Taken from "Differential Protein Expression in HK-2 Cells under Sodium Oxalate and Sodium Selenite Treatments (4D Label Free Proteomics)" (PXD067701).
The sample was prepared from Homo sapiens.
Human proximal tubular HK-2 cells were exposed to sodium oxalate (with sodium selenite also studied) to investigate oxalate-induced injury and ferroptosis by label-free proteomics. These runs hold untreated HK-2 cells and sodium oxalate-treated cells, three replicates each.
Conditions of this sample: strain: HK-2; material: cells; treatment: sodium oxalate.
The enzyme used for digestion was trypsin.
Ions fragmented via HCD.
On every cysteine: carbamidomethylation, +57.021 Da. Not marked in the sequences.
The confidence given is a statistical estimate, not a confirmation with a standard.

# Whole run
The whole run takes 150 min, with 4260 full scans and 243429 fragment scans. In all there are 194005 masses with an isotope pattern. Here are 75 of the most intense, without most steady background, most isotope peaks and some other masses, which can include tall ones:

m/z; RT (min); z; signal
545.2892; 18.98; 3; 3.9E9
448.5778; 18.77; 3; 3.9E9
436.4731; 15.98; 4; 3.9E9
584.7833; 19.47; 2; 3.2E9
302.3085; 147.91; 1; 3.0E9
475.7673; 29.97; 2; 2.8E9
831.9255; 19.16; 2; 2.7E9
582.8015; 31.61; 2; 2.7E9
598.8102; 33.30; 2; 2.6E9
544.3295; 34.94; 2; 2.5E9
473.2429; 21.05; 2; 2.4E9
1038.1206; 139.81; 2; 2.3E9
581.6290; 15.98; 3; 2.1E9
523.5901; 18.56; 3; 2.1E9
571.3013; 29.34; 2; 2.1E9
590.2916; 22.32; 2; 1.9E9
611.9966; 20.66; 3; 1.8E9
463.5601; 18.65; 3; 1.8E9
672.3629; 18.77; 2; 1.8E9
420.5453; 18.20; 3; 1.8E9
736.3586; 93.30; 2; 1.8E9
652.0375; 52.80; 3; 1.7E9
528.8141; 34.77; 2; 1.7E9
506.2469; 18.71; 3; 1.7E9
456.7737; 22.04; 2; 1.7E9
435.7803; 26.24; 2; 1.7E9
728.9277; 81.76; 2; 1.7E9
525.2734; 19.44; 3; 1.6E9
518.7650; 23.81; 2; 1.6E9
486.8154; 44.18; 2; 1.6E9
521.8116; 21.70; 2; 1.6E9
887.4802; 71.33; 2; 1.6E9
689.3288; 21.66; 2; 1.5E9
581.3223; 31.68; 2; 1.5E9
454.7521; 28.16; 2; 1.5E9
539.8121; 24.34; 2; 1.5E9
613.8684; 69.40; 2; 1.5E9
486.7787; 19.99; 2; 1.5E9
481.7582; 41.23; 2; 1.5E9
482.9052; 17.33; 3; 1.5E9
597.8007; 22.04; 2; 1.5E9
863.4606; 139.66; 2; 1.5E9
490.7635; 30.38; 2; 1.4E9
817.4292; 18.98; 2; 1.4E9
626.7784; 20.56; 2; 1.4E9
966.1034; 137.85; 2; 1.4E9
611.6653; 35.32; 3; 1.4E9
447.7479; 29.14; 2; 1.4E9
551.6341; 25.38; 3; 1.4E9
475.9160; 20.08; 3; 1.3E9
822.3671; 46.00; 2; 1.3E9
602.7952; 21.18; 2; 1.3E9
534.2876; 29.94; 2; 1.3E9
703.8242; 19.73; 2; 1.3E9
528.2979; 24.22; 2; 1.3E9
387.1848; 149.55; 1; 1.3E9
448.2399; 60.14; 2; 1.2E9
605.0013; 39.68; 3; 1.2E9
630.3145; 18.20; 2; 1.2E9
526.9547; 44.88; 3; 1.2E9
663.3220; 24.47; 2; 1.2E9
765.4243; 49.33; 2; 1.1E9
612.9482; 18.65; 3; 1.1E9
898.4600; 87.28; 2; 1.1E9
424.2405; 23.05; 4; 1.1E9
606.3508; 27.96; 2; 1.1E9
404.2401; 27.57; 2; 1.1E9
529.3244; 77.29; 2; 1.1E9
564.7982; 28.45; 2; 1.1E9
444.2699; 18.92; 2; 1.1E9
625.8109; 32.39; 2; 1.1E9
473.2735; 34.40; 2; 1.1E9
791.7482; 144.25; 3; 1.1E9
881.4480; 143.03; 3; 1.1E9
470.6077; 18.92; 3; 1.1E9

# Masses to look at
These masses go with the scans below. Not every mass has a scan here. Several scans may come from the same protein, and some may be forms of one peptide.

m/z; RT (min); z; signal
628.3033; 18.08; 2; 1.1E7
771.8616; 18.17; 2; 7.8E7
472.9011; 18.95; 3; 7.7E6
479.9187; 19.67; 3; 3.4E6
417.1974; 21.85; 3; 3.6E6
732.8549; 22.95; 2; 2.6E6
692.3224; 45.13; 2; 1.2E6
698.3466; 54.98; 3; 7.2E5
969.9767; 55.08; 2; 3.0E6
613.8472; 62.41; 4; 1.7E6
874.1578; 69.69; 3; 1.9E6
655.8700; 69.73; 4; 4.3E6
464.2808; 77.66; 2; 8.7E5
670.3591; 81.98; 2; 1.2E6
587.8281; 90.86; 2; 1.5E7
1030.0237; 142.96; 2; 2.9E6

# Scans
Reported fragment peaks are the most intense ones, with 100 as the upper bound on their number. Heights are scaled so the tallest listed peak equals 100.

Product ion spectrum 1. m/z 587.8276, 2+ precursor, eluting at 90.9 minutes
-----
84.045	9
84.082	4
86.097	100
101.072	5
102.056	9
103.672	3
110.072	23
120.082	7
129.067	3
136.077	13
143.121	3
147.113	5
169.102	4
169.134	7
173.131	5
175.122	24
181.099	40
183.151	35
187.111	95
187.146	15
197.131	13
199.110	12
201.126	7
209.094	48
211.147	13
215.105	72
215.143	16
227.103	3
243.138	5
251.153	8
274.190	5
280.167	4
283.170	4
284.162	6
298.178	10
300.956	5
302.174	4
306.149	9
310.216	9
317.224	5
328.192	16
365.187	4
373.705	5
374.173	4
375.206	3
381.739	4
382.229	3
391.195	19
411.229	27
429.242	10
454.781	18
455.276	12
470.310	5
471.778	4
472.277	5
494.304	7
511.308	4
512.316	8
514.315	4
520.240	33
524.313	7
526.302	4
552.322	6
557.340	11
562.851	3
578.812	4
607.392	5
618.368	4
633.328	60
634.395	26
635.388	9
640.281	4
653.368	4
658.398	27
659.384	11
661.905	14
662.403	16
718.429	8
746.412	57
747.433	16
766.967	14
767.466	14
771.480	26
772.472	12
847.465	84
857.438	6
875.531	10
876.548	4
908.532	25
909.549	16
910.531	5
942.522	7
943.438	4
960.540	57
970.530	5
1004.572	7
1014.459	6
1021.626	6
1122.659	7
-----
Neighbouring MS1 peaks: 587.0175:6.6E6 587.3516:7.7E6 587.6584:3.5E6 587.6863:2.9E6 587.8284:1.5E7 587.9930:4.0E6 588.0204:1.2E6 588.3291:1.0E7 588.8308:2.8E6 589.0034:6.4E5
Fragment ions: 175.122 y(1) | 391.195 y(3) | 520.240 y(4) | 633.328 y(5) | 746.412 y(6) | 373.705 y(6)++ | 847.465 y(7) | 960.540 y(8) | 215.105 b(2) | 328.192 b(3) | 429.242 b(4) | 374.173 y(3)-NH3 | 365.187 y(6)-NH3++ | 942.522 y(8)-H2O | 471.778 y(8)-H2O++ | 411.229 b(4)-H2O | 524.313 b(5)-H2O | 187.111 a(2) | 578.812 parent-H2O++ | 187.146 internal-LT-CO | 197.131 internal-LT-H2O | 215.143 internal-LT | 243.138 internal-LE | 84.045 E-H2O immonium | 86.097 L/I immonium | 102.056 E immonium | 472.277 y(8)-H2O++ 13C
Sequences that fit: {"DVLTLLESER": "99%"}
From: Small ribosomal subunit protein eS28 (RPS28, P62857)

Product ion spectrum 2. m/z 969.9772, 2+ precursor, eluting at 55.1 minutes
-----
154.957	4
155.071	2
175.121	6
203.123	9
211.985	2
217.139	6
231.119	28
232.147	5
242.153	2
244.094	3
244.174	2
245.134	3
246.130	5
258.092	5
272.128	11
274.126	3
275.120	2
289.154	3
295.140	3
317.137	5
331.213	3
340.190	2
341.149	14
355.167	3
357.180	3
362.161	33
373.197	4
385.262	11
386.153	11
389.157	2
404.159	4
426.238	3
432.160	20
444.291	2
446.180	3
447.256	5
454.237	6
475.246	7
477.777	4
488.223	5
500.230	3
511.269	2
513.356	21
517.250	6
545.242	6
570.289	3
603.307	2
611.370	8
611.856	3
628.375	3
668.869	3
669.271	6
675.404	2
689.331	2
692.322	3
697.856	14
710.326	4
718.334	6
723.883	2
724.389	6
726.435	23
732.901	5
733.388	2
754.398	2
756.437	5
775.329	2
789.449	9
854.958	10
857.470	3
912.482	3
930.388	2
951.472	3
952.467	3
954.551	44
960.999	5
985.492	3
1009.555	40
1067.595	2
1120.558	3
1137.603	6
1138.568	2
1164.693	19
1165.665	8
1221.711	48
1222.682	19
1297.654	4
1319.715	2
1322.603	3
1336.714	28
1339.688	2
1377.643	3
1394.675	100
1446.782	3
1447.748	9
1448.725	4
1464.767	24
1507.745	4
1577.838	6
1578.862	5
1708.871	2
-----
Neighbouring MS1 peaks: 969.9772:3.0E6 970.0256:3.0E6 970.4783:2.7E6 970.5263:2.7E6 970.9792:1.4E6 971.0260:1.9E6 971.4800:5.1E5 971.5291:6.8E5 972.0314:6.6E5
Fragment ions: 175.121 y(1) | 232.147 y(2) | 331.213 y(3) | 444.291 y(4) | 726.435 y(7) | 912.482 y(9) | 1009.555 y(10) | 1137.603 y(11) | 1297.654 y(12) | 1394.675 y(13) | 697.856 y(13)++ | 754.398 y(14)++ | 272.128 b(3) | 432.160 b(4) | 545.242 b(5) | 930.388 b(8) | 689.331 y(13)-NH3++ | 517.250 a(5) | 341.149 internal-GEPG | 373.197 internal-VCI | 386.153 internal-PCQ | 669.271 internal-PCQPGE
Sequences that fit: {"DGVCIPCQPGEPGQLVGR": "99%"}
From: Long-chain fatty acid transport protein 4 (SLC27A4, Q6P1M0)

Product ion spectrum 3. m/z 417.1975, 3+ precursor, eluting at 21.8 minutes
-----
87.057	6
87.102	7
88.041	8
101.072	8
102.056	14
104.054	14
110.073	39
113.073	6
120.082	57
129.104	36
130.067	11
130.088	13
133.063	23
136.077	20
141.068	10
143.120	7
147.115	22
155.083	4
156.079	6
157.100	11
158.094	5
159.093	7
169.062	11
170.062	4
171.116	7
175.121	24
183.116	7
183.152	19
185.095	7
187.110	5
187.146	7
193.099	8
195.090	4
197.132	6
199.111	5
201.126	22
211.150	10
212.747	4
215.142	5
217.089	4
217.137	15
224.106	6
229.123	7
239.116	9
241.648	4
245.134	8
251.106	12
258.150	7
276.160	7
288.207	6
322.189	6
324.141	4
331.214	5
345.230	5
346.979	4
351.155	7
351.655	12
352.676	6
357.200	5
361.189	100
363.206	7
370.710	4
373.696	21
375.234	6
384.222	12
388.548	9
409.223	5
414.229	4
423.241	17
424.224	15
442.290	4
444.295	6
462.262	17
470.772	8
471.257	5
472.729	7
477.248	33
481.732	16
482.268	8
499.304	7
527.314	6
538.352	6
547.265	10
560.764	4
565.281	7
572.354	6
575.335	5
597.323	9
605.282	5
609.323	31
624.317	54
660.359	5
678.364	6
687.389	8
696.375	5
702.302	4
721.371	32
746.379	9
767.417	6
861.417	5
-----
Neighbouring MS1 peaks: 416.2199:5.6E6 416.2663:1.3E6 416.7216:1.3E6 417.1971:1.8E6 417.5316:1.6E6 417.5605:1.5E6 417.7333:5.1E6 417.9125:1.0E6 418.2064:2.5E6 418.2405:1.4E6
Fragment ions: 175.121 y(1) | 322.189 y(2) | 423.241 y(3) | 609.323 y(4) | 746.379 y(5) | 373.696 y(5)++ | 424.224 y(6)++ | 481.732 y(7)++ | 560.764 y(9)++ | 158.094 y(1)-NH3 | 472.729 y(7)-H2O++ | 169.062 b(2)-H2O | 102.056 a(1) | 88.041 D immonium | 110.073 H immonium | 120.082 F immonium | 159.093 W immonium
Sequences that fit: {"EGTDTHWTFR": "99%"}
From: Long-chain fatty acid transport protein 4 (SLC27A4, Q6P1M0)

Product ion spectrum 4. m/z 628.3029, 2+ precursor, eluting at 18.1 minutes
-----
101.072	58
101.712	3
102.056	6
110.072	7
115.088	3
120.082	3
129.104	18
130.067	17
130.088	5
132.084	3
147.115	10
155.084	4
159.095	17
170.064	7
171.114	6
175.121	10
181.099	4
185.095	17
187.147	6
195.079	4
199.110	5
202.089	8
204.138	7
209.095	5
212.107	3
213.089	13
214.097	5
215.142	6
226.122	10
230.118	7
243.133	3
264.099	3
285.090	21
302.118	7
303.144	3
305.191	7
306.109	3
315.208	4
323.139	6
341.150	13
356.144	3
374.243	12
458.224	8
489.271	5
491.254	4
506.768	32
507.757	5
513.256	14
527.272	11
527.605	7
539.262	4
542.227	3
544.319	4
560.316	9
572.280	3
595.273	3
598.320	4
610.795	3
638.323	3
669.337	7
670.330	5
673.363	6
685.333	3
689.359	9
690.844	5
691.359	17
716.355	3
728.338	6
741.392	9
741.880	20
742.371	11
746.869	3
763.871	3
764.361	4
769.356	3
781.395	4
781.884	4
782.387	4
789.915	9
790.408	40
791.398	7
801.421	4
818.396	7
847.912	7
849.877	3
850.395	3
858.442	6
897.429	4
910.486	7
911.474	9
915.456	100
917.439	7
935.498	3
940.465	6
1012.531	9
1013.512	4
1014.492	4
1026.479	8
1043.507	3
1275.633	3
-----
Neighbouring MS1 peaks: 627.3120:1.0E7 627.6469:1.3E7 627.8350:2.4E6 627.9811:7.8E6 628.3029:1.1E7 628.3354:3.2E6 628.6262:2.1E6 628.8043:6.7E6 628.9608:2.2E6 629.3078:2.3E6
Fragment ions: 147.115 y(1) | 374.243 y(4) | 489.271 y(5) | 560.316 y(6) | 689.359 y(7) | 818.396 y(8) | 915.456 y(9) | 458.224 y(9)++ | 1043.507 y(10) | 213.089 b(2) | 341.150 b(3) | 129.104 y(1)-H2O | 130.088 y(1)-NH3 | 897.429 y(9)-H2O | 1026.479 y(10)-NH3 | 513.256 y(10)-H2O++ | 195.079 b(2)-H2O | 323.139 b(3)-H2O | 185.095 a(2) | 101.072 Q immonium | 102.056 E immonium
Sequences that fit: {"DPQPEEADGGLK": "99%"}
From: F-actin-capping protein subunit alpha-1 (CAPZA1, P52907)

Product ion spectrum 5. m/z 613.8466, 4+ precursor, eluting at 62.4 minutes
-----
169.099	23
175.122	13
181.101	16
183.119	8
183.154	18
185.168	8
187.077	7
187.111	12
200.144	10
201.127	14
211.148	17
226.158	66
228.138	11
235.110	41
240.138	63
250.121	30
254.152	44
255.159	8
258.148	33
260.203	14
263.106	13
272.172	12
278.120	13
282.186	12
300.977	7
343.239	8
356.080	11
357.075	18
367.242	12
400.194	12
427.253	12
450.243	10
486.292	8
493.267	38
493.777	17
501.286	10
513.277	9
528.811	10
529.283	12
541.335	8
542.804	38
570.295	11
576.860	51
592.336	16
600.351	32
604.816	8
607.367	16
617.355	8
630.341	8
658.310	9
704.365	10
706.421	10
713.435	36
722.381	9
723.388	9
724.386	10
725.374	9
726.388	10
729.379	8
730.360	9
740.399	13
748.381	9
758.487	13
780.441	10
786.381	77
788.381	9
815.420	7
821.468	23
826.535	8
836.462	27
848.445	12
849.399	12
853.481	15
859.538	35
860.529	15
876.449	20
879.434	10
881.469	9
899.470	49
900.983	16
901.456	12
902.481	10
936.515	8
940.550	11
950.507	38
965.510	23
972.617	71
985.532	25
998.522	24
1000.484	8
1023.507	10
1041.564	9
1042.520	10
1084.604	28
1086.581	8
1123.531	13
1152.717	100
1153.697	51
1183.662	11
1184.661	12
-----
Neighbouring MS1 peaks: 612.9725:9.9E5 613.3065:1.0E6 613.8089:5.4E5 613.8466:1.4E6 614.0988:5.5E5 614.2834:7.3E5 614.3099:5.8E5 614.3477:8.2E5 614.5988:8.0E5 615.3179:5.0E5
Fragment ions: 529.283 y(5) | 658.310 y(6) | 786.381 y(8) | 899.470 y(9) | 450.243 y(9)++ | 998.522 y(10) | 900.983 y(19)++ | 936.515 y(20)++ | 1041.564 y(22)++ | 187.111 b(2) | 258.148 b(3) | 740.399 b(24)+++ | 881.469 y(9)-H2O | 604.816 y(13)-NH3++ | 169.099 b(2)-H2O | 240.138 b(3)-H2O | 853.481 b(19)-H2O++
Sequences that fit: {"VSALPLAPNHLGGGAVVLGAESHASK": "90%"}
From: Syntaxin-5 (STX5, Q13190)

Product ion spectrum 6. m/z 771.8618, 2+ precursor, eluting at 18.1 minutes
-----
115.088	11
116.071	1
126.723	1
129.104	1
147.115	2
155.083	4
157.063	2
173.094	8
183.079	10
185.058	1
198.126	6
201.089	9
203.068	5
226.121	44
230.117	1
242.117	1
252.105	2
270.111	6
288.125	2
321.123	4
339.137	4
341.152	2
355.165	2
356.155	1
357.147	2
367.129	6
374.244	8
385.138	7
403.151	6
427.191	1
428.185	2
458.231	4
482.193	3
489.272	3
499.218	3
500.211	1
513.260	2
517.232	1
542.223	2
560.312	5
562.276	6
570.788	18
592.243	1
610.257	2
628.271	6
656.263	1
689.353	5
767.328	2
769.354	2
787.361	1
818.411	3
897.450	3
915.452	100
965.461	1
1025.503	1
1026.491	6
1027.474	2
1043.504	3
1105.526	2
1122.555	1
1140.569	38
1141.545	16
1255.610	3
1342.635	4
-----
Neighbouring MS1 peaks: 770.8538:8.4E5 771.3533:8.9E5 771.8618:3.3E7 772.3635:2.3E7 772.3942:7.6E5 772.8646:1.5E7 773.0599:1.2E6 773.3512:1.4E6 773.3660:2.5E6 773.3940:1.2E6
Against scan 4, the neutral mass is about 287.12 Da heavier. Recurring here: scan 4's y(1), y(4), y(5), y(6), y(7), y(9), y(9)++ and y(10). Moved by the same mass: scan 4's b(3) to 628.271 (b(6) here).
Fragment ions: 147.115 y(1) | 374.244 y(4) | 489.272 y(5) | 560.312 y(6) | 689.353 y(7) | 915.452 y(9) | 458.231 y(9)++ | 1043.504 y(10) | 1140.569 y(11) | 570.788 y(11)++ | 1342.635 y(13) | 201.089 b(2) | 288.125 b(3) | 403.151 b(4) | 628.271 b(6) | 129.104 y(1)-H2O | 897.450 y(9)-H2O | 1025.503 y(10)-H2O | 1026.491 y(10)-NH3 | 513.260 y(10)-H2O++ | 1122.555 y(11)-H2O | 562.276 y(11)-NH3++ | 183.079 b(2)-H2O | 270.111 b(3)-H2O | 385.138 b(4)-H2O | 482.193 b(5)-H2O | 610.257 b(6)-H2O | 173.094 a(2) | 185.058 internal-SD-H2O | 198.126 internal-PQ-CO | 203.068 internal-SD | 226.121 internal-PQ | 341.152 internal-DPQ | 355.165 internal-QPE | 428.185 internal-SDPQ
Sequences that fit: {"EASDPQPEEADGGLK": "99%"}
From: F-actin-capping protein subunit alpha-1 (CAPZA1, P52907)

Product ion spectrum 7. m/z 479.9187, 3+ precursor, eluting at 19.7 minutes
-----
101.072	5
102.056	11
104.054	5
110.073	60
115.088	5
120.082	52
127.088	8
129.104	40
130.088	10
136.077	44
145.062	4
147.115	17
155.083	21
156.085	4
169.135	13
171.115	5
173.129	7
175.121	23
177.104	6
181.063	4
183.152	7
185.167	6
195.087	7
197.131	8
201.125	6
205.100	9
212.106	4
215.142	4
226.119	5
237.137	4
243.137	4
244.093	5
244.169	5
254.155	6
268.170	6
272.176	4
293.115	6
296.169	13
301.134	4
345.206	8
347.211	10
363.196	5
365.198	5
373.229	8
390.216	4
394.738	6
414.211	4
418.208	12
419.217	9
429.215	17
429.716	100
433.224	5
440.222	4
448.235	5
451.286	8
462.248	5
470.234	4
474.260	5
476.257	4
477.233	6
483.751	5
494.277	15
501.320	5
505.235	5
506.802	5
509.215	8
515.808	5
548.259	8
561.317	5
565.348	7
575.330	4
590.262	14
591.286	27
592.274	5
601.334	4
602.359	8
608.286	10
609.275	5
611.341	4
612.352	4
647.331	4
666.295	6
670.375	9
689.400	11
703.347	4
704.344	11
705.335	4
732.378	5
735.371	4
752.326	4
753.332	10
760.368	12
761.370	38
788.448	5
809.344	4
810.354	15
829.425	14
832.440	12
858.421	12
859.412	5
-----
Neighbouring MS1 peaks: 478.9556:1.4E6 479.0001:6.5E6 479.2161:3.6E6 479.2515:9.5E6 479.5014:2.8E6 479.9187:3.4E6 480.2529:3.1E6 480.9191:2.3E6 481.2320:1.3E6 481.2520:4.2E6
Fragment ions: 175.121 y(1) | 373.229 y(3) | 501.320 y(4) | 602.359 y(5) | 689.400 y(6) | 345.206 y(6)++ | 394.738 y(7)++ | 451.286 y(8)++ | 515.808 y(9)++ | 506.802 y(9)-H2O++ | 102.056 a(1) | 136.077 Y immonium
Sequences that fit: {"EDYELVSTKPTR": "90%"}
From: Receptor-interacting serine/threonine-protein kinase 2 (RIPK2, O43353)

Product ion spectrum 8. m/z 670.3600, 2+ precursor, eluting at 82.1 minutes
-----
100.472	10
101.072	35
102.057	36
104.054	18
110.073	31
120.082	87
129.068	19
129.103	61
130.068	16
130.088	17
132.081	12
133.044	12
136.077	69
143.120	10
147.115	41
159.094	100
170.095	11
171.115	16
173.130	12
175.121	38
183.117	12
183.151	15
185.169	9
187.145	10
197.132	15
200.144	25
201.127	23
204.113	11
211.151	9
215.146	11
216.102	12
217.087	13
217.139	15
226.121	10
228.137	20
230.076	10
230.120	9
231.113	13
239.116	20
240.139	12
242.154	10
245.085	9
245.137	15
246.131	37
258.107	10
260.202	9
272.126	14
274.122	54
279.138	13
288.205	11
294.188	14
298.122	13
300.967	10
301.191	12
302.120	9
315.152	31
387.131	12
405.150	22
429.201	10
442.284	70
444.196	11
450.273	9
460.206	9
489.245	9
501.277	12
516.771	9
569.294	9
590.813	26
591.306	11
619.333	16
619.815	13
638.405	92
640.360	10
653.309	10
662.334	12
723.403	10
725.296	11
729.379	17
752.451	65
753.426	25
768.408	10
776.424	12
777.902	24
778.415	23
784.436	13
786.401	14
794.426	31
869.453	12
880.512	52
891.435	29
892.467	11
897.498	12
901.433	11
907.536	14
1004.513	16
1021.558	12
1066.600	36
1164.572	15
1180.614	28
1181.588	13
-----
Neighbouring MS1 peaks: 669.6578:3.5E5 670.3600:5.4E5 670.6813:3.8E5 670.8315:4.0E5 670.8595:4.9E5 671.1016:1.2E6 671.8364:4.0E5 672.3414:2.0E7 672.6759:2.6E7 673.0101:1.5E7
Fragment ions: 175.121 y(1) | 288.205 y(2) | 442.284 y(4) | 638.405 y(6) | 752.451 y(7) | 880.512 y(8) | 1066.600 y(9) | 274.122 b(2) | 460.206 b(3) | 101.072 Q immonium | 159.094 W immonium
Sequences that fit: {"SWWQNPVPGLR": "99%"}
From: 2'-5'-oligoadenylate synthase 3 (OAS3, Q9Y6K5)

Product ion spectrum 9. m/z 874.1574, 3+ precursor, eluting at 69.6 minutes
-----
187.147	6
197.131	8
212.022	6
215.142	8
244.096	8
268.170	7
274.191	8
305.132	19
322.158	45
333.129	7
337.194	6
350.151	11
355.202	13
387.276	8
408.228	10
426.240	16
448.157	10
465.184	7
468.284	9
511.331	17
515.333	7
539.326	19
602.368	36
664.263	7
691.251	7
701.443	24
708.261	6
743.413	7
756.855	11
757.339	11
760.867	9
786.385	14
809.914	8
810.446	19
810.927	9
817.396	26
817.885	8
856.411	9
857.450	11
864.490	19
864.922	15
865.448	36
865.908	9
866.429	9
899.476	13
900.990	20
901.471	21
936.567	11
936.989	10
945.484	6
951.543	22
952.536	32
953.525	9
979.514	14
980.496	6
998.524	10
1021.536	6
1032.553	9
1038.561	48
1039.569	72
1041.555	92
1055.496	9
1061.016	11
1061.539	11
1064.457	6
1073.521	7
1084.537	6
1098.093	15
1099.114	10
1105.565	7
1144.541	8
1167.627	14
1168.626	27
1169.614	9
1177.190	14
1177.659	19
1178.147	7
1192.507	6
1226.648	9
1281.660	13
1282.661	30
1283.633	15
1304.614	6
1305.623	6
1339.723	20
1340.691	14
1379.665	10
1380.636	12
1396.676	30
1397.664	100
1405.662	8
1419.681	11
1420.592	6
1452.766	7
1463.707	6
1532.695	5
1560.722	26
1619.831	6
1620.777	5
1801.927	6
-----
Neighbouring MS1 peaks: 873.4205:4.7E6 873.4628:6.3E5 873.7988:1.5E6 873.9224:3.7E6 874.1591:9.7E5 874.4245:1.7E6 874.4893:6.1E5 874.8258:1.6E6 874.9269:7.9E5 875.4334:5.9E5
Against scan 5, this peptide measures about 168.09 Da heavier. The peaks in common include scan 5's y(8), y(9), y(10), y(19)++ and y(22)++. Moved by the same mass: scan 5's b(2) to 355.202 (b(4) here), b(3) to 426.240 (b(5) here).
Fragment ions: 786.385 y(8) | 899.476 y(9) | 998.524 y(10) | 1282.661 y(14) | 1339.723 y(15) | 1452.766 y(16) | 900.990 y(19)++ | 1041.555 y(22)++ | 1098.093 y(23)++ | 1226.648 y(26)++ | 268.170 b(3) | 355.202 b(4) | 426.240 b(5) | 539.326 b(6) | 1168.626 b(12) | 1032.553 y(22)-H2O++ | 337.194 b(4)-H2O | 408.228 b(5)-H2O | 468.284 internal-PVSAL
Sequences that fit: {"APVSALPLAPNHLGGGAVVLGAESHASK": "90%"}
From: Syntaxin-5 (STX5, Q13190)

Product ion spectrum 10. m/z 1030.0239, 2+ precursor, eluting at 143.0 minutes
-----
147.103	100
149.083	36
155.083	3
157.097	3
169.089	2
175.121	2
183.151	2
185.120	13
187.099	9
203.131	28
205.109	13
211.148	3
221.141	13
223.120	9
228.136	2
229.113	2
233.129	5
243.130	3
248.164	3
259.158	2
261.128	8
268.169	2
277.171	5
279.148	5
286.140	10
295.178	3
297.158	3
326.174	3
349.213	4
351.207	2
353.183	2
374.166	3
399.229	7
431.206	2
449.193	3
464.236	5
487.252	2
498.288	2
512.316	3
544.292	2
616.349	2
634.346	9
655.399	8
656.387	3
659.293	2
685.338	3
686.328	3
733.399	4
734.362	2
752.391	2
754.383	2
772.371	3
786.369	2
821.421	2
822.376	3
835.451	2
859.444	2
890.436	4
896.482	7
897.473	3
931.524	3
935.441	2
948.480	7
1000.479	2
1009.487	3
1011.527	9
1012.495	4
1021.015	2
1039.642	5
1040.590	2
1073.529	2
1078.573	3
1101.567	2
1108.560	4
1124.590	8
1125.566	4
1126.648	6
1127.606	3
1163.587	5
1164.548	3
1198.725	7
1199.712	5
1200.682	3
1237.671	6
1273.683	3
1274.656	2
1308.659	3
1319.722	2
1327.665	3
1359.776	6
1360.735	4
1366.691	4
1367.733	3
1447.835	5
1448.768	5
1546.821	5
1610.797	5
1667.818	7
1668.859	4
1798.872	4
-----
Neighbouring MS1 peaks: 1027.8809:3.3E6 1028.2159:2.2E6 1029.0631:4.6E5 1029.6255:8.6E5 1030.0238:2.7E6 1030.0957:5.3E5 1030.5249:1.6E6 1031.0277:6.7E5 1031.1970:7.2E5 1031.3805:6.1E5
Fragment ions: 248.164 y(2) | 349.213 y(3) | 464.236 y(4) | 634.346 y(6) | 733.399 y(7) | 896.482 y(8) | 1124.590 y(10) | 1237.671 y(11) | 1366.691 y(12) | 1798.872 y(16) | 948.480 y(17)++ | 261.128 b(2) | 449.193 b(4) | 935.441 b(8) | 233.129 a(2) | 1021.015 parent-H2O++
Sequences that fit: {"YPMGPFELLDYVGLDTTK": "90%"}
From: Hydroxyacyl-coenzyme A dehydrogenase, mitochondrial (HADH, Q16836)

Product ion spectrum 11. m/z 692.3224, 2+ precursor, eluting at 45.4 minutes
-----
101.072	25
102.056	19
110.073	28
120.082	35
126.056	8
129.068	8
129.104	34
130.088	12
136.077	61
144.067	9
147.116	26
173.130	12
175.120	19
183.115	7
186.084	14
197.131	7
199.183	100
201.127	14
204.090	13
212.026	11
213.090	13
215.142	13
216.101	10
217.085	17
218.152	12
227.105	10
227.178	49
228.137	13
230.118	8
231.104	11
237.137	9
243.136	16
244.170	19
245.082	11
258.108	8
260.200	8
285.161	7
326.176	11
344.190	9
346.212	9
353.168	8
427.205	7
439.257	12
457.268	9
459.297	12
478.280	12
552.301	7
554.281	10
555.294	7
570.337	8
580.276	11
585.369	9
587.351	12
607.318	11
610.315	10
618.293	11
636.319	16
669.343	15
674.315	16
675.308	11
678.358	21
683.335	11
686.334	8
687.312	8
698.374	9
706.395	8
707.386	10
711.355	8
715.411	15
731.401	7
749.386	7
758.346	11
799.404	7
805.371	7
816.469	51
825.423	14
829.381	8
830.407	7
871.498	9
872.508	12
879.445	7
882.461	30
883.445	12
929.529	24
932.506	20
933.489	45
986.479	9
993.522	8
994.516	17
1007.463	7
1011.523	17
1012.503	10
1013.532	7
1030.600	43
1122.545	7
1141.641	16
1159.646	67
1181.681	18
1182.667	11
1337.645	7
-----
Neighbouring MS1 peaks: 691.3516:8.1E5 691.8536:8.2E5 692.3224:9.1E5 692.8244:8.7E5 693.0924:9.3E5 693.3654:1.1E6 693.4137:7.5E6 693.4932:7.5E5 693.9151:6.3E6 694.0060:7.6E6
Fragment ions: 175.120 y(1) | 478.280 y(4) | 607.318 y(5) | 678.358 y(6) | 825.423 y(7) | 882.461 y(8) | 245.082 b(2) | 1122.545 y(10)-NH3 | 217.085 a(2) | 101.072 Q immonium | 102.056 E immonium | 120.082 F immonium
Sequences that fit: {"DEQEGFAEGFVR": "90%"}
From: Transcription factor Jun (JUN, P05412)

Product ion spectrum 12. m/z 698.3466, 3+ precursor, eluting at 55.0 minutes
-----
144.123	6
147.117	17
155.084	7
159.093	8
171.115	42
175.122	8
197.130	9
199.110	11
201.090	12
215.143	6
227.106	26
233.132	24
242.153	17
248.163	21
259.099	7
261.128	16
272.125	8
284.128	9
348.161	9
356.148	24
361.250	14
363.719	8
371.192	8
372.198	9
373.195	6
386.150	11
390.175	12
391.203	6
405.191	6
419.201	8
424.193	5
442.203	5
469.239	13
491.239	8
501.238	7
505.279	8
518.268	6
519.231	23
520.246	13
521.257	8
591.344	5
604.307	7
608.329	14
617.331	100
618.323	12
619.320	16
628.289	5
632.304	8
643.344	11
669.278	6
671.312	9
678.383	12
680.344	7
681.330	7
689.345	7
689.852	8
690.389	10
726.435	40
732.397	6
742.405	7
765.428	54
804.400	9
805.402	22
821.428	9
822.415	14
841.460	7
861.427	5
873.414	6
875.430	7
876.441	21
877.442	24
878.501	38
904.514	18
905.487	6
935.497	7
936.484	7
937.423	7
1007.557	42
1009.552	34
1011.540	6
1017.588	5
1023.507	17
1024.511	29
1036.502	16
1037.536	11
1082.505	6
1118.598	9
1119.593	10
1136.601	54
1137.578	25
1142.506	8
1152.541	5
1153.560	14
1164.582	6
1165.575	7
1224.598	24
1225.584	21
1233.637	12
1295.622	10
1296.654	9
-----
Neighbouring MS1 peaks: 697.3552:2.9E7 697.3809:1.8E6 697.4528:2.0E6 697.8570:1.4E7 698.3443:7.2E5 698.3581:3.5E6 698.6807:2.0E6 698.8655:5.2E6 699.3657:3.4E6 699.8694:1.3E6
Compared with scan 2, the neutral mass is about 154.08 Da heavier. Shared peaks include scan 2's y(1), y(7) and y(10).
Fragment ions: 175.122 y(1) | 726.435 y(7) | 363.719 y(7)++ | 1009.552 y(10) | 505.279 y(10)++ | 155.084 b(2) | 1119.593 y(11)-H2O | 689.345 y(13)-NH3++ | 875.430 y(16)-NH3++ | 689.852 y(13)-NH3++ 13C
Sequences that fit: {"GPDGVCIPCQPGEPGQLVGR": "60%", "none of these": "40%"}
From: Long-chain fatty acid transport protein 4 (SLC27A4, Q6P1M0), if the peptide is right

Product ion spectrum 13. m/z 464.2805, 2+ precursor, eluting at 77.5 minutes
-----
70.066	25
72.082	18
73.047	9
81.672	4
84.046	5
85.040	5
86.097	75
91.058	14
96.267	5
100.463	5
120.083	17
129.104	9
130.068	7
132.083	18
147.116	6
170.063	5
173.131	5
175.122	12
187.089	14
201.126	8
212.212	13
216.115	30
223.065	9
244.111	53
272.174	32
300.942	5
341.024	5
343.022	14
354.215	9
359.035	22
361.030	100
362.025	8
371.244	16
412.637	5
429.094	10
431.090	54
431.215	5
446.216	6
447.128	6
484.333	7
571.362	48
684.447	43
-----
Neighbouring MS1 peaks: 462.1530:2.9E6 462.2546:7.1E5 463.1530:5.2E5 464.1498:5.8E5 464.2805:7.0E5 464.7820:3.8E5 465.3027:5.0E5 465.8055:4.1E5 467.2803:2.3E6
Fragment ions: 175.122 y(1) | 371.244 y(3) | 484.333 y(4) | 571.362 y(5) | 684.447 y(6) | 244.111 b(2) | 354.215 y(3)-NH3 | 216.115 a(2) | 173.131 internal-LS-CO | 201.126 internal-LS | 70.066 P immonium | 72.082 V immonium | 86.097 L/I immonium
Sequences that fit: {"GWLSLPVR": "99%"}
From: Rho-associated protein kinase 2 (ROCK2, O75116)

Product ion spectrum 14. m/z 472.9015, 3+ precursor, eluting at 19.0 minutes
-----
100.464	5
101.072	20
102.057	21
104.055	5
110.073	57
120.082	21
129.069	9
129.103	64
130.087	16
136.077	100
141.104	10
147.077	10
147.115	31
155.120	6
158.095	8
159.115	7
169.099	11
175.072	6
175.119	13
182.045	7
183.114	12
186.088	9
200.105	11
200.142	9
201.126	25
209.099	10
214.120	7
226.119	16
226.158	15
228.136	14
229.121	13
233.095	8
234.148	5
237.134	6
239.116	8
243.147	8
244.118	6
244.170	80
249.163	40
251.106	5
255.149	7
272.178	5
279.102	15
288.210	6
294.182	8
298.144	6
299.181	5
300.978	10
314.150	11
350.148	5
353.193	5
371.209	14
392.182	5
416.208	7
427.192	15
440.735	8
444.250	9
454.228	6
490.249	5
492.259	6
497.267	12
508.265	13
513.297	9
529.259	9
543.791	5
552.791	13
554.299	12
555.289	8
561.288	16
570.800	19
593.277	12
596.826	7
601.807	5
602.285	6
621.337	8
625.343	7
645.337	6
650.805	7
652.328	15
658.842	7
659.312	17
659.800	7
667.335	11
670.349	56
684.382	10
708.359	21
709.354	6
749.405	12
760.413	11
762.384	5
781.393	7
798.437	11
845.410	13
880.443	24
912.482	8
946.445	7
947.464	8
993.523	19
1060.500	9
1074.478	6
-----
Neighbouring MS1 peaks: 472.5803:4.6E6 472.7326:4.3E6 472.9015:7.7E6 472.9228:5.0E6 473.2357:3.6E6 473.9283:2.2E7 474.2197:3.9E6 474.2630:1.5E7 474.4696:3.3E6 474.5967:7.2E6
Fragment ions: 175.119 y(1) | 490.249 y(4) | 561.288 y(5) | 708.359 y(6) | 845.410 y(7) | 946.445 y(8) | 602.285 y(10)++ | 659.312 y(11)++ | 214.120 b(2) | 158.095 y(1)-NH3 | 255.149 y(2)-NH3 | 593.277 y(10)-H2O++ | 101.072 Q immonium | 102.057 E immonium | 104.055 M immonium | 110.073 H immonium | 120.082 F immonium
Sequences that fit: {"VNEQTHFASMPR": "98%"}
From: NF-kappa-B-repressing factor (NKRF, O15226)

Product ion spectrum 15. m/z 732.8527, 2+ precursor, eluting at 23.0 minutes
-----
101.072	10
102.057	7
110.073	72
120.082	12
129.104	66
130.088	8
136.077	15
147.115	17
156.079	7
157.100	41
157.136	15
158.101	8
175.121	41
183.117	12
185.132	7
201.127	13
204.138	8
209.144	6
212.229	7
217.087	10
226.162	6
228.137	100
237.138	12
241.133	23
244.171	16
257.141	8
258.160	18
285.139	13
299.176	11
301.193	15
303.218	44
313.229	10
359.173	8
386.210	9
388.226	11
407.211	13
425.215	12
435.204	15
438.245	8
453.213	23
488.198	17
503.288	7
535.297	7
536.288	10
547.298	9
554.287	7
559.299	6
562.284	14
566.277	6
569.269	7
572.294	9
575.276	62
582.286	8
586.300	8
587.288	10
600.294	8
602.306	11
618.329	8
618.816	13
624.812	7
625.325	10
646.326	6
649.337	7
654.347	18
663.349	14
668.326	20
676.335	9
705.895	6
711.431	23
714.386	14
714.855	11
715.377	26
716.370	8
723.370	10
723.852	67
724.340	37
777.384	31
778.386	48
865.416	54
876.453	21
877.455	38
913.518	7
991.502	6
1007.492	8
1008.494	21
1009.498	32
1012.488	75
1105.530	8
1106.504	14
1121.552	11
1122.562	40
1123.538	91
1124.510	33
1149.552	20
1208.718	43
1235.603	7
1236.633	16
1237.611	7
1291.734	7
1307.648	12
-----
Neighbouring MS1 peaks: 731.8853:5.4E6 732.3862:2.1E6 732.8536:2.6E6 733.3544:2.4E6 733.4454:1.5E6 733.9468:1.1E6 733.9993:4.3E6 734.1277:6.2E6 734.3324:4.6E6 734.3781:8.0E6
Fragment ions: 147.115 y(1) | 244.171 y(2) | 301.193 y(3) | 388.226 y(4) | 535.297 y(5) | 663.349 y(6) | 778.386 y(7) | 865.416 y(8) | 1012.488 y(9) | 1149.552 y(10) | 575.276 y(10)++ | 624.812 y(11)++ | 668.326 y(12)++ | 217.087 b(2) | 453.213 b(4) | 600.294 b(5) | 129.104 y(1)-H2O | 130.088 y(1)-NH3 | 646.326 y(6)-NH3 | 566.277 y(10)-H2O++ | 435.204 b(4)-H2O | 582.286 b(5)-H2O | 102.057 a(1) | 572.294 a(5) | 723.852 parent-H2O++ | 724.340 parent-NH3++ | 101.072 Q immonium | 110.073 H immonium | 120.082 F immonium
Sequences that fit: {"ESVHFSDQFSGPK": "99%"}
From: PAT complex subunit CCDC47 (CCDC47, Q96A33)

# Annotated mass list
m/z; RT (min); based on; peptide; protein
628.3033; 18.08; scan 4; DPQPEEADGGLK; CAPZA1
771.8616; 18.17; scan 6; EASDPQPEEADGGLK; CAPZA1
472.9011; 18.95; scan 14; VNEQTHFASMPR; NKRF
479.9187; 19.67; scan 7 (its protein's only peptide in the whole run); EDYELVSTKPTR; RIPK2 (rests on one peptide)
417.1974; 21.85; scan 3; EGTDTHWTFR; SLC27A4
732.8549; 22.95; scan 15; ESVHFSDQFSGPK; CCDC47
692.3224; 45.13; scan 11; DEQEGFAEGFVR; JUN
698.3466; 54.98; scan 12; GPDGVCIPCQPGEPGQLVGR (uncertain); SLC27A4, if the peptide is right
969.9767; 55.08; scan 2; DGVCIPCQPGEPGQLVGR; SLC27A4
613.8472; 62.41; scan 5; VSALPLAPNHLGGGAVVLGAESHASK; STX5
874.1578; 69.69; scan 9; APVSALPLAPNHLGGGAVVLGAESHASK; STX5
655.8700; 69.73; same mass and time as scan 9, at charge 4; APVSALPLAPNHLGGGAVVLGAESHASK; STX5
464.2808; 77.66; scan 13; GWLSLPVR; ROCK2
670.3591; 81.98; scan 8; SWWQNPVPGLR; OAS3
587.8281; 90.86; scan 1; DVLTLLESER; RPS28
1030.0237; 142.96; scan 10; YPMGPFELLDYVGLDTTK; HADH

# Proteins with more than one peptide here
- Scans 2 and 3: 2 peptides of Long-chain fatty acid transport protein 4 (SLC27A4, Q6P1M0). These scans cover residues 96-105 and 433-450 of its 643 residues. Scan 12 may belong here too.
- Scans 4 and 6: 2 peptides of F-actin-capping protein subunit alpha-1 (CAPZA1, P52907). These scans cover residues 104-118 of its 286 residues.
- Scans 5 and 9: 2 peptides of Syntaxin-5 (STX5, Q13190). These scans cover residues 214-241 of its 355 residues.